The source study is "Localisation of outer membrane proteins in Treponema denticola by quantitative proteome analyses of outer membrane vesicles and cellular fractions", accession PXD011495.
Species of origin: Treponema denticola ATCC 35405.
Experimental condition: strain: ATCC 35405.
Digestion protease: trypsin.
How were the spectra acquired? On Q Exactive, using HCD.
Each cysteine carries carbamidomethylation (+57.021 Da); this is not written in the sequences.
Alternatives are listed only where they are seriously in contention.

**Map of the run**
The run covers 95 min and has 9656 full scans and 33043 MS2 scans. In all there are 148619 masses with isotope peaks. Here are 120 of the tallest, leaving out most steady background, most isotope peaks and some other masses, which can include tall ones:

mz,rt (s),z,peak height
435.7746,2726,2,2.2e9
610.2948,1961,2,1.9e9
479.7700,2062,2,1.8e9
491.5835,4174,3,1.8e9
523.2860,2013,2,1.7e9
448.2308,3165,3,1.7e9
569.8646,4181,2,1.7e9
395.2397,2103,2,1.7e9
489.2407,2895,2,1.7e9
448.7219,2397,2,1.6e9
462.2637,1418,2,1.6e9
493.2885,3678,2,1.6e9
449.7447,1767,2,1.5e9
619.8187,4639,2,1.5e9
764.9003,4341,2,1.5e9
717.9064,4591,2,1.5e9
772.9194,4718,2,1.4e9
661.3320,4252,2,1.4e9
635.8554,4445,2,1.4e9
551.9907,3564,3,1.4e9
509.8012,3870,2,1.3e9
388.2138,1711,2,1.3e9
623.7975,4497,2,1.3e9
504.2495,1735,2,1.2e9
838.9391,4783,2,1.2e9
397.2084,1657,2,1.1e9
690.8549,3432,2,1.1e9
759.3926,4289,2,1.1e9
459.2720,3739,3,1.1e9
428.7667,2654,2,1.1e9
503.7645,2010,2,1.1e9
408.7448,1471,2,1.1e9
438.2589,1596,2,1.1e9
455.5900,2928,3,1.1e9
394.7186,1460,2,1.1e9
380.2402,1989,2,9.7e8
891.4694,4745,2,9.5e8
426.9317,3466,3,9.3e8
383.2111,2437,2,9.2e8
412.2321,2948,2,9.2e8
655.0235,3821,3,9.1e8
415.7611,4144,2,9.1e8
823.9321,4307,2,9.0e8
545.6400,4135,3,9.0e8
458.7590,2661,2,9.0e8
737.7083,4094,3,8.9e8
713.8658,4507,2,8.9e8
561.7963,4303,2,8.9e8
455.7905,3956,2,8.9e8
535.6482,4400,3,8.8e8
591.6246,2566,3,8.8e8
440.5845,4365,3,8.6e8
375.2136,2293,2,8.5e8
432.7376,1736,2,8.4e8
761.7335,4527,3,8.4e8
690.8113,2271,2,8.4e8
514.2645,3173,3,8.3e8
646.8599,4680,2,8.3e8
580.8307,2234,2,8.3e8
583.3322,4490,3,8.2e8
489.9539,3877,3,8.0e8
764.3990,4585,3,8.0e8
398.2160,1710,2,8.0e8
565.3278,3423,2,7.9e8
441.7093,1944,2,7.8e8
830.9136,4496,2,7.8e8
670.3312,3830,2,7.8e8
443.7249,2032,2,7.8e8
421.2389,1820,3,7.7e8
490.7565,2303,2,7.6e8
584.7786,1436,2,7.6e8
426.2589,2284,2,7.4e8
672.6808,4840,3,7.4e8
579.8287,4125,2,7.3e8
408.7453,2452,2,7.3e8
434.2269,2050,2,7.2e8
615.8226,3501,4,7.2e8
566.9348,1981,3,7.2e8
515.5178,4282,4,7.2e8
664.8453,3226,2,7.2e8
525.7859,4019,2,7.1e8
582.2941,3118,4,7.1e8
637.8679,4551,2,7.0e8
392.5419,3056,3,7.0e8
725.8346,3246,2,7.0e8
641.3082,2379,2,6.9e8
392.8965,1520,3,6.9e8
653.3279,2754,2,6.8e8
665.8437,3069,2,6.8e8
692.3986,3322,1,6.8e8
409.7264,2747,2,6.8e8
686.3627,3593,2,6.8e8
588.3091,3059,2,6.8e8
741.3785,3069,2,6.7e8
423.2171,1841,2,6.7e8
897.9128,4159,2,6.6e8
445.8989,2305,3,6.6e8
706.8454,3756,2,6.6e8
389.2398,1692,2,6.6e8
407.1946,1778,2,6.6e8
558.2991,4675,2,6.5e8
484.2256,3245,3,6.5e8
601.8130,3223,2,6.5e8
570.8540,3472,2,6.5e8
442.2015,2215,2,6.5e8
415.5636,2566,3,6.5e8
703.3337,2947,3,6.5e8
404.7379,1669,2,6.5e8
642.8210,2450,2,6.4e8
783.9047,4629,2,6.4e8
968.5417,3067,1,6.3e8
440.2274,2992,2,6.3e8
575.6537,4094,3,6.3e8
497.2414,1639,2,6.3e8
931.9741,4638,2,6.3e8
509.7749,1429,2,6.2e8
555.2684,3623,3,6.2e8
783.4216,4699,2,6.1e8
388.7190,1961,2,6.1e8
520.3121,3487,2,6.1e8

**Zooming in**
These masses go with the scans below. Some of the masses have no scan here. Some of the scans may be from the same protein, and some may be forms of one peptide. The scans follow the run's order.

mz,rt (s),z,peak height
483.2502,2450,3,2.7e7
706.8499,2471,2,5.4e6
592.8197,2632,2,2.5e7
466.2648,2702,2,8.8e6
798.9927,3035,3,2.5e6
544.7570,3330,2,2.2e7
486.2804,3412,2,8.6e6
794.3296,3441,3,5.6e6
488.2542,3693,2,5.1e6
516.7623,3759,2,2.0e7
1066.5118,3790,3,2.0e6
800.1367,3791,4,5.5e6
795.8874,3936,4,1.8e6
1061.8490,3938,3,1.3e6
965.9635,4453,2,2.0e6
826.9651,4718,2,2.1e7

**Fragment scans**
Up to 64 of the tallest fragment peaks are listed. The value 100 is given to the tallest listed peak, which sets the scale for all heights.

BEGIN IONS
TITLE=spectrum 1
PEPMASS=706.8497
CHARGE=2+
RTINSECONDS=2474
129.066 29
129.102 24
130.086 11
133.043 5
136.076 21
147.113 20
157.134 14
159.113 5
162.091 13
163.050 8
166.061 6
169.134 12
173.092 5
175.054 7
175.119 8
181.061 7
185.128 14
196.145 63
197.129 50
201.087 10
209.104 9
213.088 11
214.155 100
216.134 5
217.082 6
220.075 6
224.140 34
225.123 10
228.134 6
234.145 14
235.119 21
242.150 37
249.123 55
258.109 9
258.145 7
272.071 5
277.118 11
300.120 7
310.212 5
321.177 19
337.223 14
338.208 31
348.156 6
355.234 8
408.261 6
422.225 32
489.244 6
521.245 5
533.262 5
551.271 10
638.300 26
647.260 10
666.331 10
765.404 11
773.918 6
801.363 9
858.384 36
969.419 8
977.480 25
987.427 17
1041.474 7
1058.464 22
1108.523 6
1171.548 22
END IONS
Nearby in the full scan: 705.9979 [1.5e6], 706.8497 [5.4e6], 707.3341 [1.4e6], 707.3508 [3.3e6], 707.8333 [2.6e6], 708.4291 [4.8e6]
Interpreted peaks: 129.102 [y1-18], 130.086 [y1-17], 136.076 [immonium Y], 147.113 [y1], 157.134 [LA-28 internal], 173.092 [AE-28 internal], 185.128 [LA internal], 201.087 [AE internal], 214.155 [a2], 216.134 [y2-18], 217.082 [SE internal], 224.140 [b2-18], 225.123 [b2-17], 234.145 [y2], 242.150 [b2], 258.109 [AEG internal], 321.177 [y3], 337.223 [b3-18], 338.208 [b3-17], 355.234 [b3], 408.261 [b4-18], 422.225 [y4], 533.262 [y5-18], 551.271 [y5], 638.300 [y6], 801.363 [y7], 858.384 [y8], 969.419 [y9-18], 987.427 [y9], 1058.464 [y10], 1171.548 [y11]
What it could be:
1. QILAEGYSETSSK (confidence 99%)

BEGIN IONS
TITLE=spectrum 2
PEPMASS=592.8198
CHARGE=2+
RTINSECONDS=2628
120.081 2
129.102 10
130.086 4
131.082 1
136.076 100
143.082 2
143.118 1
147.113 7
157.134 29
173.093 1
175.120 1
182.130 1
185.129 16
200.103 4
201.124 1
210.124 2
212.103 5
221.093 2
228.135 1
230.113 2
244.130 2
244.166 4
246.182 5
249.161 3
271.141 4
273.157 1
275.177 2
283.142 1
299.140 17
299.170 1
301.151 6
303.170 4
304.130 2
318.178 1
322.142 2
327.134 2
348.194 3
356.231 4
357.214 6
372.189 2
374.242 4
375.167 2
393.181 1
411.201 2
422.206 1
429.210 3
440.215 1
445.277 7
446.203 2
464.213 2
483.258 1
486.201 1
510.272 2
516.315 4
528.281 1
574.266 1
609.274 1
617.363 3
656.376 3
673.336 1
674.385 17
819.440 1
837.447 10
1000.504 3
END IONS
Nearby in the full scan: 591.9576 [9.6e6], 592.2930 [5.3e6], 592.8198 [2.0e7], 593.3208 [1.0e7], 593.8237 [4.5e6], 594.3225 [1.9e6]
Interpreted peaks: 129.102 [y1-18], 130.086 [y1-17], 136.076 [immonium Y], 143.082 [AA internal], 147.113 [y1], 157.134 [a2], 173.093 [TA internal], 185.129 [b2], 200.103 [AQ internal], 212.103 [GTA-18 internal], 221.093 [YG internal], 228.135 [QV internal], 230.113 [GTA internal], 244.130 [TAA internal], 246.182 [y2], 271.141 [AAQ internal], 299.140 [YY-28 internal], 299.170 [AQV internal], 301.151 [GTAA internal], 304.130 [YGT-18 internal], 322.142 [YGT internal], 327.134 [YY internal], 348.194 [b3], 356.231 [y3-18], 357.214 [y3-17], 372.189 [TAAQ internal], 374.242 [y3], 393.181 [YGTA internal], 440.215 [LYY internal], 445.277 [y4], 516.315 [y5], 617.363 [y6], 656.376 [y7-18], 674.385 [y7], 819.440 [y8-18], 837.447 [y8], 1000.504 [y9]
What it could be:
1. ALYYGTAAQVK (confidence 99%)

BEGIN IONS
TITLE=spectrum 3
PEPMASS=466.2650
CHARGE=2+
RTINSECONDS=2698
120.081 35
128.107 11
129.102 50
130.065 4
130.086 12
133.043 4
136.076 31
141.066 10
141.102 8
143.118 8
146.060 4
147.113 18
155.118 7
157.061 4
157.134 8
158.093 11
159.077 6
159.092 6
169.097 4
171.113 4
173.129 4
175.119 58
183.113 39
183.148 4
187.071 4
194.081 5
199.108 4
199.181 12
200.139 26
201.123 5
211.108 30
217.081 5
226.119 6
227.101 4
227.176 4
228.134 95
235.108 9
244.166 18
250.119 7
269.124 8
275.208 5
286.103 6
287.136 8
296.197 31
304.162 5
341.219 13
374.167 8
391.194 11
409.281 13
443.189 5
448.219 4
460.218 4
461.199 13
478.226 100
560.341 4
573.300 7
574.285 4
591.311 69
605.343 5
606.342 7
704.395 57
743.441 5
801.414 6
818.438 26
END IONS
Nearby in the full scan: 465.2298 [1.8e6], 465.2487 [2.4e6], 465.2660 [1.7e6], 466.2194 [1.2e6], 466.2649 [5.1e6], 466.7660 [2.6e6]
Interpreted peaks: 158.093 [y1-17], 173.129 [IS-28 internal], 175.119 [y1], 183.113 [IS-18 internal], 199.181 [LI-28 internal], 200.139 [a2], 201.123 [IS internal], 211.108 [b2-17], 217.081 [SE internal], 227.176 [LI internal], 228.134 [b2], 287.136 [y2-17], 304.162 [y2], 341.219 [b3], 374.167 [y3-17], 391.194 [y3], 460.218 [y4-18], 461.199 [y4-17], 478.226 [y4], 573.300 [y5-18], 574.285 [y5-17], 591.311 [y5], 704.395 [y6], 801.414 [y7-17], 818.438 [y7]
What it could be:
1. LNLISSER (confidence 99%)

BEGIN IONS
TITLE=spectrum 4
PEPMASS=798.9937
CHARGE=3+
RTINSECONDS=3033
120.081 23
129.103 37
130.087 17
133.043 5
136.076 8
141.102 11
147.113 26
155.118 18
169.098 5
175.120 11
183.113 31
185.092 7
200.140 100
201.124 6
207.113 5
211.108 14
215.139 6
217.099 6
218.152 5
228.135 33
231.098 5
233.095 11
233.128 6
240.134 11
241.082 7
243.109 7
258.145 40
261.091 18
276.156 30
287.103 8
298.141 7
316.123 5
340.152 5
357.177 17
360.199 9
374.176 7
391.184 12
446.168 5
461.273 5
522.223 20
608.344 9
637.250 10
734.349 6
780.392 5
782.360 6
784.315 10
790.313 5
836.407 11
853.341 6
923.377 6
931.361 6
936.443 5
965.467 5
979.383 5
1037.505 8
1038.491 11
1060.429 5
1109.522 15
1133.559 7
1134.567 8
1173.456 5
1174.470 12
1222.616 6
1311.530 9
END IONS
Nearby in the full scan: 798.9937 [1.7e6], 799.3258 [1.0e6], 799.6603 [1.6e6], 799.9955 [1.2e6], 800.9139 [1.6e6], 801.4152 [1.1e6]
Interpreted peaks: 120.081 [immonium F], 129.103 [y1-18], 130.087 [y1-17], 147.113 [y1], 200.140 [a2], 211.108 [b2-17], 228.135 [b2], 258.145 [y2-18], 276.156 [y2], 340.152 [b3-17], 357.177 [b3], 391.184 [y3], 522.223 [y4], 637.250 [y5], 784.315 [y6], 1060.429 [y8], 1174.470 [y9], 1311.530 [y10]
What it could be:
1. NLEEGM(ox)GAEHHNEFFDMDEK (confidence 99%)

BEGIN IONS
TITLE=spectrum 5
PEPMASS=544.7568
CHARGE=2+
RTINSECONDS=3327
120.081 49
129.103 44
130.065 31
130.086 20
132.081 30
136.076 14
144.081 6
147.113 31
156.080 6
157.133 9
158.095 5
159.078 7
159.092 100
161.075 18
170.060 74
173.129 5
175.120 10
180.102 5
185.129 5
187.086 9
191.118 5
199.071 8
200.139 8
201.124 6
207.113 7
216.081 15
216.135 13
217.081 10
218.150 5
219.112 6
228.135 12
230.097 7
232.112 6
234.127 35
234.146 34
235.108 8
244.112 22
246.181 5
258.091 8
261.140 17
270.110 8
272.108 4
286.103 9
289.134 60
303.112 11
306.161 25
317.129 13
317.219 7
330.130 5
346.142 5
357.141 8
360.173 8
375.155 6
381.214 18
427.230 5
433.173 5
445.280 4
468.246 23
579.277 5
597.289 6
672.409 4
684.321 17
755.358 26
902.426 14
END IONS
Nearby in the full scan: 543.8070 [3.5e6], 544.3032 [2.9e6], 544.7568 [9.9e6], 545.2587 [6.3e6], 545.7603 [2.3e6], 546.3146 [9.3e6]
Interpreted peaks: 120.081 [immonium F], 129.103 [y1-18], 130.086 [y1-17], 147.113 [y1], 159.092 [immonium W], 216.135 [y2-18], 234.146 [y2], 306.161 [a2], 381.214 [y3], 468.246 [y4], 579.277 [y5-18], 597.289 [y5], 684.321 [y6], 755.358 [y7], 902.426 [y8]
What it could be:
1. WFASESFSK (confidence 99%)

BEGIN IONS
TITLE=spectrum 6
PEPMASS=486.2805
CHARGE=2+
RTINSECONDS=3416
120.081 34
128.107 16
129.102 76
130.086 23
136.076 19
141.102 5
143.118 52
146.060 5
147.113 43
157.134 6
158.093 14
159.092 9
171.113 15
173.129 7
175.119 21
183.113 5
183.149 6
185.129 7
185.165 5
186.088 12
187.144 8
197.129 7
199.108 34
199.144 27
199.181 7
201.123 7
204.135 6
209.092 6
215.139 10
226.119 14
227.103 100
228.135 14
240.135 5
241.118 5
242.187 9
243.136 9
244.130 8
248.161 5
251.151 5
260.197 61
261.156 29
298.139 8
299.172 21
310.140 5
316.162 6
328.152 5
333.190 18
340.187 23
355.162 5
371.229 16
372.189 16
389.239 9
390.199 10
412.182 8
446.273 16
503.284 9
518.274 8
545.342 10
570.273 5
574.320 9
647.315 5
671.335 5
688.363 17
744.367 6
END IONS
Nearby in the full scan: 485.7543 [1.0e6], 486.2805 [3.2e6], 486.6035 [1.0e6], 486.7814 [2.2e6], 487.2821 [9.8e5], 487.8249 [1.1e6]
Interpreted peaks: 129.102 [y1-18], 130.086 [y1-17], 143.118 [a2], 147.113 [y1], 171.113 [b2], 244.130 [y2-17], 261.156 [y2], 299.172 [INA internal], 372.189 [y3-18], 390.199 [y3], 503.284 [y4], 574.320 [y5], 671.335 [y6-17], 688.363 [y6]
What it could be:
1. GLINALENK (confidence 99%)

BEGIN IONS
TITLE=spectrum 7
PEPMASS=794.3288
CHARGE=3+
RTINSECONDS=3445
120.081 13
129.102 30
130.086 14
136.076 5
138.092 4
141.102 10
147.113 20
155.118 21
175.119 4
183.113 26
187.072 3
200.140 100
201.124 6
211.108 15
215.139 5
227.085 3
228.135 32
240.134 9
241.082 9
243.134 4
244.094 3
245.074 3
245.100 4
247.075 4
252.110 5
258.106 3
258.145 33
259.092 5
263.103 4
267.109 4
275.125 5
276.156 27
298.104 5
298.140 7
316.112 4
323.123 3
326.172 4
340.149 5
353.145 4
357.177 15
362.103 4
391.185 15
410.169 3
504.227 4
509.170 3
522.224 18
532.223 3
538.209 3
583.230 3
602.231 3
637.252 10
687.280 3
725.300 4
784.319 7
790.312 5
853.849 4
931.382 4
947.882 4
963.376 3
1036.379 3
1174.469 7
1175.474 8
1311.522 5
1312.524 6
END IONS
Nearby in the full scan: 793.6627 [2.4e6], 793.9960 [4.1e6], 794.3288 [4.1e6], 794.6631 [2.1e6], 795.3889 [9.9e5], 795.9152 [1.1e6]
Interpreted peaks: 120.081 [immonium F], 129.102 [y1-18], 130.086 [y1-17], 147.113 [y1], 187.072 [EG internal], 200.140 [a2], 211.108 [b2-17], 215.139 [LE-28 internal], 228.135 [b2], 241.082 [EE-18 internal], 243.134 [LE internal], 244.094 [NE internal], 247.075 [DM internal], 252.110 [HN internal], 258.145 [y2-18], 259.092 [EE internal], 263.103 [FD internal], 267.109 [EH internal], 275.125 [HH internal], 276.156 [y2], 298.104 [EEG-18 internal], 316.112 [EEG internal], 340.149 [b3-17], 357.177 [b3], 362.103 [DMD internal], 391.185 [y3], 410.169 [FFD internal], 509.170 [FDMD internal], 522.224 [y4], 637.252 [y5], 784.319 [y6], 931.382 [b9], 1174.469 [y9], 1175.474 [y9+i], 1311.522 [y10], 1312.524 [y10+i]
What it could be:
1. NLEEGMGAEHHNEFFDMDEK at M+2 (confidence 65%)
2. NLEEGMGAEHHN(deam)EFFDMDEK at M+1 (confidence 30%)
The 1 Da shift has two readings: isotope or deamidation.

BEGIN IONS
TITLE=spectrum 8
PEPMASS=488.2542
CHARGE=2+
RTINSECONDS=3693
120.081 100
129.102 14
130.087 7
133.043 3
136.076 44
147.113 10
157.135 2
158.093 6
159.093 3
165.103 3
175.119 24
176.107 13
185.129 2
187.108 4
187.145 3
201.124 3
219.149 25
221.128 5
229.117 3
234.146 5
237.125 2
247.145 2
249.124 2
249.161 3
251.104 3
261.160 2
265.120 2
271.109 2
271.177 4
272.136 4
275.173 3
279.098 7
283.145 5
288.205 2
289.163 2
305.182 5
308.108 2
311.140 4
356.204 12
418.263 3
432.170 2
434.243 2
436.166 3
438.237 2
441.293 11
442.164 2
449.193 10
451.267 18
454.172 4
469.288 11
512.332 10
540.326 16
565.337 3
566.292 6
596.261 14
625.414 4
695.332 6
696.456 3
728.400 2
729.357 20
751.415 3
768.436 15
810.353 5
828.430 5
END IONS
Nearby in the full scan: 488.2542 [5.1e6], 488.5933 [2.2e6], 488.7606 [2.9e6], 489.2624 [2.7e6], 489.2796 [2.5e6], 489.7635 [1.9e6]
Interpreted peaks: 120.081 [immonium F], 136.076 [immonium Y], 158.093 [y1-17], 175.119 [y1], 219.149 [a2], 247.145 [b2], 251.104 [YD-28 internal], 271.177 [y2-17], 279.098 [YD internal], 288.205 [y2], 434.243 [y3-17], 442.164 [YDY internal], 451.267 [y3], 566.292 [y4], 729.357 [y5], 828.430 [y6]
What it could be:
1. FVYDYLR (confidence 90%)

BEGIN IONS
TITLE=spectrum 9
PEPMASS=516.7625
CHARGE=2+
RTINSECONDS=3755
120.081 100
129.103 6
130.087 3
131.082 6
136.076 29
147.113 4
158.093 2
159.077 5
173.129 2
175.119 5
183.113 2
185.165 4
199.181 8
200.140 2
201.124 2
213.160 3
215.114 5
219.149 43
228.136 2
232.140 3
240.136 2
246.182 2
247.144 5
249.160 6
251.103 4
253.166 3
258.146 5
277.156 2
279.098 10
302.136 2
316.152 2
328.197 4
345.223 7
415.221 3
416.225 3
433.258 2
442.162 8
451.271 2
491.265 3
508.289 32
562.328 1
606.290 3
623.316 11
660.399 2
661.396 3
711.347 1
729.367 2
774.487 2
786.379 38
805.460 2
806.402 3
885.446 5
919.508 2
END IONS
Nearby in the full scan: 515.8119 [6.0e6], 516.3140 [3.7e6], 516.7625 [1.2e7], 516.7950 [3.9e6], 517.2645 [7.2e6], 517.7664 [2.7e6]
Against scan 8, this peptide measures about 57.02 Da heavier. Shared peaks include that scan's b2. Shifted by that mass: that scan's y1 to 232.140 (y2 here), y2 to 345.223 (y3 here), y3 to 508.289 (y4 here), y4 to 623.316 (y5 here), y5 to 786.379 (y6 here).
Interpreted peaks: 120.081 [immonium F], 136.076 [immonium Y], 215.114 [y2-17], 219.149 [a2], 232.140 [y2], 247.144 [b2], 249.160 [YL-28 internal], 251.103 [YD-28 internal], 277.156 [YL internal], 279.098 [YD internal], 328.197 [y3-17], 345.223 [y3], 433.258 [YLR internal], 442.162 [YDY internal], 491.265 [y4-17], 508.289 [y4], 606.290 [y5-17], 623.316 [y5], 786.379 [y6], 885.446 [y7]
What it could be:
1. FVYDYLRG (confidence 99%)

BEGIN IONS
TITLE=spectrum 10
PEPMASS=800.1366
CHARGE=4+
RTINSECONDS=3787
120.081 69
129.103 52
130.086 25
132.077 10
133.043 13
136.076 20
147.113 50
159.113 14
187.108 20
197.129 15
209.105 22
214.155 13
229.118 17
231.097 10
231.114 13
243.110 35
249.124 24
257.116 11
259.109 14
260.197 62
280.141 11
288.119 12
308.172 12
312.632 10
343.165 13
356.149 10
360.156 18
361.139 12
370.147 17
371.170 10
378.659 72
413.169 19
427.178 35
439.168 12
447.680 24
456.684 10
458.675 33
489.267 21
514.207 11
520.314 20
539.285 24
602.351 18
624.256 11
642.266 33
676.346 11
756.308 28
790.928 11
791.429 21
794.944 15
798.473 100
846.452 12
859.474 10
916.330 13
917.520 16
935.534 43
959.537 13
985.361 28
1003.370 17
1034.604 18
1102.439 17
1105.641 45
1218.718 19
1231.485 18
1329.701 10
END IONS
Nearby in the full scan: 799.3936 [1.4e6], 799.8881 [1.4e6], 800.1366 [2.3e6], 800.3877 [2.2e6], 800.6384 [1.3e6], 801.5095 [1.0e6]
Interpreted peaks: 120.081 [immonium F], 129.103 [y1-18], 130.086 [y1-17], 133.043 [immonium C(cam)], 147.113 [y1], 159.113 [SV-28 internal], 187.108 [SV internal], 197.129 [PV internal], 209.105 [b2], 229.118 [VE internal], 231.097 [TE internal], 231.114 [FT-18 internal], 243.110 [QN internal], 249.124 [FT internal], 260.197 [y2], 280.141 [b3], 288.119 [TEG internal], 308.172 [AVH internal], 312.632 [b6-18^2], 370.147 [b7-17^2], 371.170 [GANQ internal], 378.659 [b7^2], 427.178 [b4], 458.675 [b8^2], 489.267 [y4], 514.207 [b5], 539.285 [PVIND internal], 602.351 [y5], 624.256 [b6-18], 642.266 [b6], 756.308 [b7], 794.944 [y15^2], 798.473 [y7], 859.474 [y16^2], 917.520 [y8-18], 935.534 [y8], 985.361 [b9-18], 1003.370 [b9], 1034.604 [y9], 1102.439 [b10], 1105.641 [y10], 1218.718 [y11], 1231.485 [b11]
What it could be:
1. HAAM(ox)SQNCSVEFTEGANQIAVHPVINDIK at M+1 (confidence 99%)

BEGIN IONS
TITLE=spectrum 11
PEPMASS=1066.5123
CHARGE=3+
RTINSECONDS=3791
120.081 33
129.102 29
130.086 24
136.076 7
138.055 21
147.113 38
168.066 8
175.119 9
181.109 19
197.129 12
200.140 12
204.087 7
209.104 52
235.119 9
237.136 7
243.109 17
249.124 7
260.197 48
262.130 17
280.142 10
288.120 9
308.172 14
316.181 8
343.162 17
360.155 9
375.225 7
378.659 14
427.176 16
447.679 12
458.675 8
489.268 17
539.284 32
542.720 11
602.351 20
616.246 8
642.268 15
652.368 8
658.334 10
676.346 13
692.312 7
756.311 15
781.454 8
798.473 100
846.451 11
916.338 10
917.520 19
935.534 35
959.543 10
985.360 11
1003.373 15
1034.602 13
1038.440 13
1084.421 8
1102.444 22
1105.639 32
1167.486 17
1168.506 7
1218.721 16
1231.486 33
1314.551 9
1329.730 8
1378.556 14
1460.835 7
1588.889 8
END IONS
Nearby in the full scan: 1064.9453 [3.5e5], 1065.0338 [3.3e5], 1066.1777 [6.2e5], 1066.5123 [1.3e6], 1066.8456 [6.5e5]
Interpreted peaks: 120.081 [immonium F], 129.102 [y1-18], 130.086 [y1-17], 147.113 [y1], 181.109 [a2], 197.129 [PV internal], 209.104 [b2], 235.119 [HP internal], 237.136 [VH internal], 243.109 [QN internal], 249.124 [FT internal], 260.197 [y2], 262.130 [b3-18], 280.142 [b3], 288.120 [TEG internal], 308.172 [AVH internal], 343.162 [IND internal], 375.225 [y3], 378.659 [b7^2], 427.176 [b4], 458.675 [b8^2], 489.268 [y4], 539.284 [PVIND internal], 542.720 [b10-18^2], 602.351 [y5], 616.246 [b11^2], 642.268 [b6], 652.368 [PVINDI internal], 692.312 [b7-64], 756.311 [b7], 781.454 [y7-17], 798.473 [y7], 916.338 [b8], 917.520 [y8-18], 935.534 [y8], 985.360 [b9-18], 1003.373 [b9], 1034.602 [y9], 1038.440 [b10-64], 1102.444 [b10], 1105.639 [y10], 1167.486 [b11-64], 1218.721 [y11], 1231.486 [b11], 1314.551 [b12-64], 1378.556 [b12], 1460.835 [y13], 1588.889 [y15]
What it could be:
1. HAAM(ox)SQNCSVEFTEGANQIAVHPVINDIK at M+1 (confidence 99%)

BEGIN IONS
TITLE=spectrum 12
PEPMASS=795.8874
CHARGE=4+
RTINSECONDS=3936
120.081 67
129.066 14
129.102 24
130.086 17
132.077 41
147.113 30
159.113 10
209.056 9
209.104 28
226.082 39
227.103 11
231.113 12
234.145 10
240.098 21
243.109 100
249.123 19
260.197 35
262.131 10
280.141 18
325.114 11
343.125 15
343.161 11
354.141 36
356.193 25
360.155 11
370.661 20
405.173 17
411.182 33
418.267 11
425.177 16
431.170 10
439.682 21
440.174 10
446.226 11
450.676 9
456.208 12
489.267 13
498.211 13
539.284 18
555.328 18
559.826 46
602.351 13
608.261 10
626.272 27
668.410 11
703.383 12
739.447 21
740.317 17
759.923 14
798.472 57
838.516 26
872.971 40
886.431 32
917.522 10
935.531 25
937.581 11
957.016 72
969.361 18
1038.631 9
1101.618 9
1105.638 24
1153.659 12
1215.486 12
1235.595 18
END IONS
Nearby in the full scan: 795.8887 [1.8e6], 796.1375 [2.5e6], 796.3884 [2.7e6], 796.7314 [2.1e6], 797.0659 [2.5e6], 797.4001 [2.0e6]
Interpreted peaks: 120.081 [immonium F], 129.102 [y1-18], 130.086 [y1-17], 147.113 [y1], 209.104 [b2], 243.109 [GAN internal], 260.197 [y2], 262.131 [b3-18], 280.141 [b3], 343.161 [IND internal], 356.193 [NQI internal], 370.661 [b7^2], 411.182 [b4], 450.676 [b8^2], 489.267 [y4], 498.211 [b5], 539.284 [PVIND internal], 602.351 [y5], 608.261 [b6-18], 626.272 [b6], 740.317 [b7], 798.472 [y7], 917.522 [y8-18], 935.531 [y8], 969.361 [b9-18], 1105.638 [y10], 1215.486 [b11]
What it could be:
1. HAAMSQNCSVEFTEGANQIAVHPVINDIK (confidence 99%)

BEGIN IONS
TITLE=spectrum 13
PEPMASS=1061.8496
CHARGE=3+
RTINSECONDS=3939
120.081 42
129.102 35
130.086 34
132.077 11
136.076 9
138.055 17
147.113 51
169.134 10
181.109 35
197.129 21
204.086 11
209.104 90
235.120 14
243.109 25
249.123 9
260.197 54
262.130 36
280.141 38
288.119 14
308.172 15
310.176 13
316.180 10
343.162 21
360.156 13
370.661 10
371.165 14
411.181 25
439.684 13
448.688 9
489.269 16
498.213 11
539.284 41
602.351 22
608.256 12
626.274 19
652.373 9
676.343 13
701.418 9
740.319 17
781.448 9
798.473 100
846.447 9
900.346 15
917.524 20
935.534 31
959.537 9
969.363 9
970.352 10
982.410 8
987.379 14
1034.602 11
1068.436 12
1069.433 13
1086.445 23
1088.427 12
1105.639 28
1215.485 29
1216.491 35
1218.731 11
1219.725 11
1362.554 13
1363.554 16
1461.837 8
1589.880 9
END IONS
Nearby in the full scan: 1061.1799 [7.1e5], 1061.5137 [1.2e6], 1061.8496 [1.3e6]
Interpreted peaks: 120.081 [immonium F], 129.102 [y1-18], 130.086 [y1-17], 147.113 [y1], 169.134 [PV-28 internal], 181.109 [a2], 197.129 [PV internal], 209.104 [b2], 235.120 [HP internal], 243.109 [QN internal], 249.123 [FT internal], 260.197 [y2], 262.130 [b3-18], 280.141 [b3], 288.119 [TEG internal], 308.172 [AVH internal], 343.162 [IND internal], 370.661 [b7^2], 371.165 [GANQ internal], 411.181 [b4], 489.269 [y4], 498.213 [b5], 539.284 [PVIND internal], 602.351 [y5], 626.274 [b6], 701.418 [y6], 740.319 [b7], 781.448 [y7-17], 798.473 [y7], 900.346 [b8], 917.524 [y8-18], 935.534 [y8], 969.363 [b9-18], 970.352 [b9-17], 987.379 [b9], 1034.602 [y9], 1068.436 [b10-18], 1069.433 [b10-18+i], 1086.445 [b10], 1105.639 [y10], 1215.485 [b11], 1216.491 [b11+i], 1218.731 [y11], 1219.725 [y11+i], 1362.554 [b12], 1363.554 [b12+i]
What it could be:
1. HAAMSQNCSVEFTEGANQIAVHPVINDIK at M+3 (confidence 80%)
2. HAAMSQNCSVEFTEGAN(deam)QIAVHPVINDIK at M+2 (confidence 15%)
3. HAAMSQNCSVEFTEGANQ(deam)IAVHPVINDIK at M+2 (confidence 5%)
The 1 Da shift has two readings: isotope or deamidation.

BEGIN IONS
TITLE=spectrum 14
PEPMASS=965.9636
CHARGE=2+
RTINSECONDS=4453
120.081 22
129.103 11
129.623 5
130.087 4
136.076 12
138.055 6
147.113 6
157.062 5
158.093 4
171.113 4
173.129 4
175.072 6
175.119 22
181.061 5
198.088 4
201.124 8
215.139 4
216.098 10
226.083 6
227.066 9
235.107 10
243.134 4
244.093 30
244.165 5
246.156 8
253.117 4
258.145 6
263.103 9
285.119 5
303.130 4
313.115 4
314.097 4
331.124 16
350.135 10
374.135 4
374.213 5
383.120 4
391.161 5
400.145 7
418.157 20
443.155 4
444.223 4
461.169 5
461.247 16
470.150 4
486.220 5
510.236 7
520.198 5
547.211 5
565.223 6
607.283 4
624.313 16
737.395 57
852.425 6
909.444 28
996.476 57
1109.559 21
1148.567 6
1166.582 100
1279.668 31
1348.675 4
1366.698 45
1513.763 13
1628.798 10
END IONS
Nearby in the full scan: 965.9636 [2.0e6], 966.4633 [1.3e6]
Interpreted peaks: 120.081 [immonium F], 136.076 [immonium Y], 157.062 [b2-18], 158.093 [y1-17], 171.113 [LG internal], 173.129 [SL-28 internal], 175.072 [b2], 175.119 [y1], 198.088 [SQ-18 internal], 201.124 [SL internal], 216.098 [SQ internal], 235.107 [FS internal], 244.093 [QD internal], 246.156 [y2], 258.145 [SLG internal], 263.103 [DF internal], 285.119 [b3-18], 303.130 [b3], 313.115 [SQD-18 internal], 331.124 [SQD internal], 350.135 [DFS internal], 374.213 [y3], 391.161 [QDF internal], 400.145 [b4-18], 418.157 [b4], 444.223 [y4-17], 461.247 [y4], 547.211 [b5-18], 565.223 [b5], 607.283 [y5-17], 624.313 [y5], 737.395 [y6], 852.425 [y7], 909.444 [y8], 996.476 [y9], 1109.559 [y10], 1148.567 [y11-18], 1166.582 [y11], 1279.668 [y12], 1348.675 [y13-18], 1366.698 [y13], 1513.763 [y14], 1628.798 [y15]
What it could be:
1. SSQDFSLGLSGDIYSQAR (confidence 99%)

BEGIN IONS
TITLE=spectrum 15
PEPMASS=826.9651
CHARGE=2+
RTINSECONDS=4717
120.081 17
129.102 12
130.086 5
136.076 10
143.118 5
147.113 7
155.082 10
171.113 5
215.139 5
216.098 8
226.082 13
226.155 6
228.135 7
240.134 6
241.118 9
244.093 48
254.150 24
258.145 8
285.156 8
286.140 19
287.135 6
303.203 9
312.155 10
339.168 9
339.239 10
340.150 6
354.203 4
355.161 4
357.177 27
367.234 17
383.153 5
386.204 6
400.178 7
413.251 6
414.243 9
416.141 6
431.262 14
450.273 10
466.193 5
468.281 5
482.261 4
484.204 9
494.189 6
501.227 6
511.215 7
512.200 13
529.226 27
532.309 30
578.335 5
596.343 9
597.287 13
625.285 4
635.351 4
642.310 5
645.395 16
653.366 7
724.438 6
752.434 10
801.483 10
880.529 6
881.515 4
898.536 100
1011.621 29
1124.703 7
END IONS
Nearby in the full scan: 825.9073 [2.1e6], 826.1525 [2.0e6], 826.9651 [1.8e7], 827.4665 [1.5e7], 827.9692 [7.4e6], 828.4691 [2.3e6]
Interpreted peaks: 129.102 [y1-18], 130.086 [y1-17], 143.118 [GI-28 internal], 147.113 [y1], 155.082 [PG internal], 171.113 [GI internal], 215.139 [LT internal], 216.098 [NE-28 internal], 226.082 [NE-18 internal], 228.135 [IN internal], 244.093 [NE internal], 254.150 [PGV internal], 258.145 [a3], 285.156 [GIN internal], 286.140 [b3], 287.135 [TQG internal], 303.203 [y3], 339.168 [INE-18 internal], 357.177 [INE internal], 367.234 [LPGV internal], 383.153 [b4-17], 386.204 [TQGV internal], 400.178 [b4], 413.251 [y4-18], 431.262 [y4], 468.281 [PGVLT internal], 501.227 [a5], 511.215 [b5-18], 512.200 [b5-17], 529.226 [b5], 532.309 [y5], 596.343 [PGVLTQ internal], 625.285 [b6-17], 642.310 [b6], 645.395 [y6], 801.483 [y8], 880.529 [y9-18], 881.515 [y9-17], 898.536 [y9], 1011.621 [y10], 1124.703 [y11]
What it could be:
1. DGINEILPGVLTQGVK (confidence 99%)

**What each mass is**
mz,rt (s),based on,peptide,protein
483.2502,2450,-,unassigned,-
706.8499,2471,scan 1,QILAEGYSETSSK,Outer membrane efflux protein (Q73KD3)
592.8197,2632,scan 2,ALYYGTAAQVK,"Peptidase, M20/M25/M40 family (Q73PI3)"
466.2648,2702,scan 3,LNLISSER,Outer membrane efflux protein (Q73KD3)
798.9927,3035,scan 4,NLEEGM(ox)GAEHHNEFFDMDEK,"Peptidase, M20/M25/M40 family (Q73PI3)"
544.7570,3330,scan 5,WFASESFSK,"Peptidase, M20/M25/M40 family (Q73PI3)"
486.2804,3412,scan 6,GLINALENK,Outer membrane efflux protein (Q73KD3)
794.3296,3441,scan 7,NLEEGMGAEHHNEFFDMDEK at M+2 (uncertain),"Peptidase, M20/M25/M40 family (Q73PI3)"
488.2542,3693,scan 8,FVYDYLR,"Peptidase, M20/M25/M40 family (Q73PI3)"
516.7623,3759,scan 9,FVYDYLRG,"Peptidase, M20/M25/M40 family (Q73PI3)"
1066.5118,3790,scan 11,HAAM(ox)SQNCSVEFTEGANQIAVHPVINDIK at M+1,"Peptidase, M20/M25/M40 family (Q73PI3)"
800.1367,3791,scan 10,HAAM(ox)SQNCSVEFTEGANQIAVHPVINDIK at M+1,"Peptidase, M20/M25/M40 family (Q73PI3)"
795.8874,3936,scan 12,HAAMSQNCSVEFTEGANQIAVHPVINDIK,"Peptidase, M20/M25/M40 family (Q73PI3)"
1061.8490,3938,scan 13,HAAMSQNCSVEFTEGANQIAVHPVINDIK at M+3 (uncertain),"Peptidase, M20/M25/M40 family (Q73PI3)"
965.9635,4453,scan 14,SSQDFSLGLSGDIYSQAR,Outer membrane efflux protein (Q73KD3)
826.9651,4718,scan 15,DGINEILPGVLTQGVK,"Peptidase, M20/M25/M40 family (Q73PI3)"

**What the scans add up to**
- Scans 1, 3, 6 and 14: 4 peptides of Outer membrane efflux protein (TDE_2285, Q73KD3). These scans cover residues 114-131, 193-205, 211-218 and 426-434 of its 470 residues.
- Scans 2, 4, 5, 7, 8, 9, 10, 11, 12, 13 and 15: 7 peptides of Peptidase, M20/M25/M40 family (TDE_0816, Q73PI3). These scans cover residues 284-312, 319-343 and 359-397 of its 397 residues.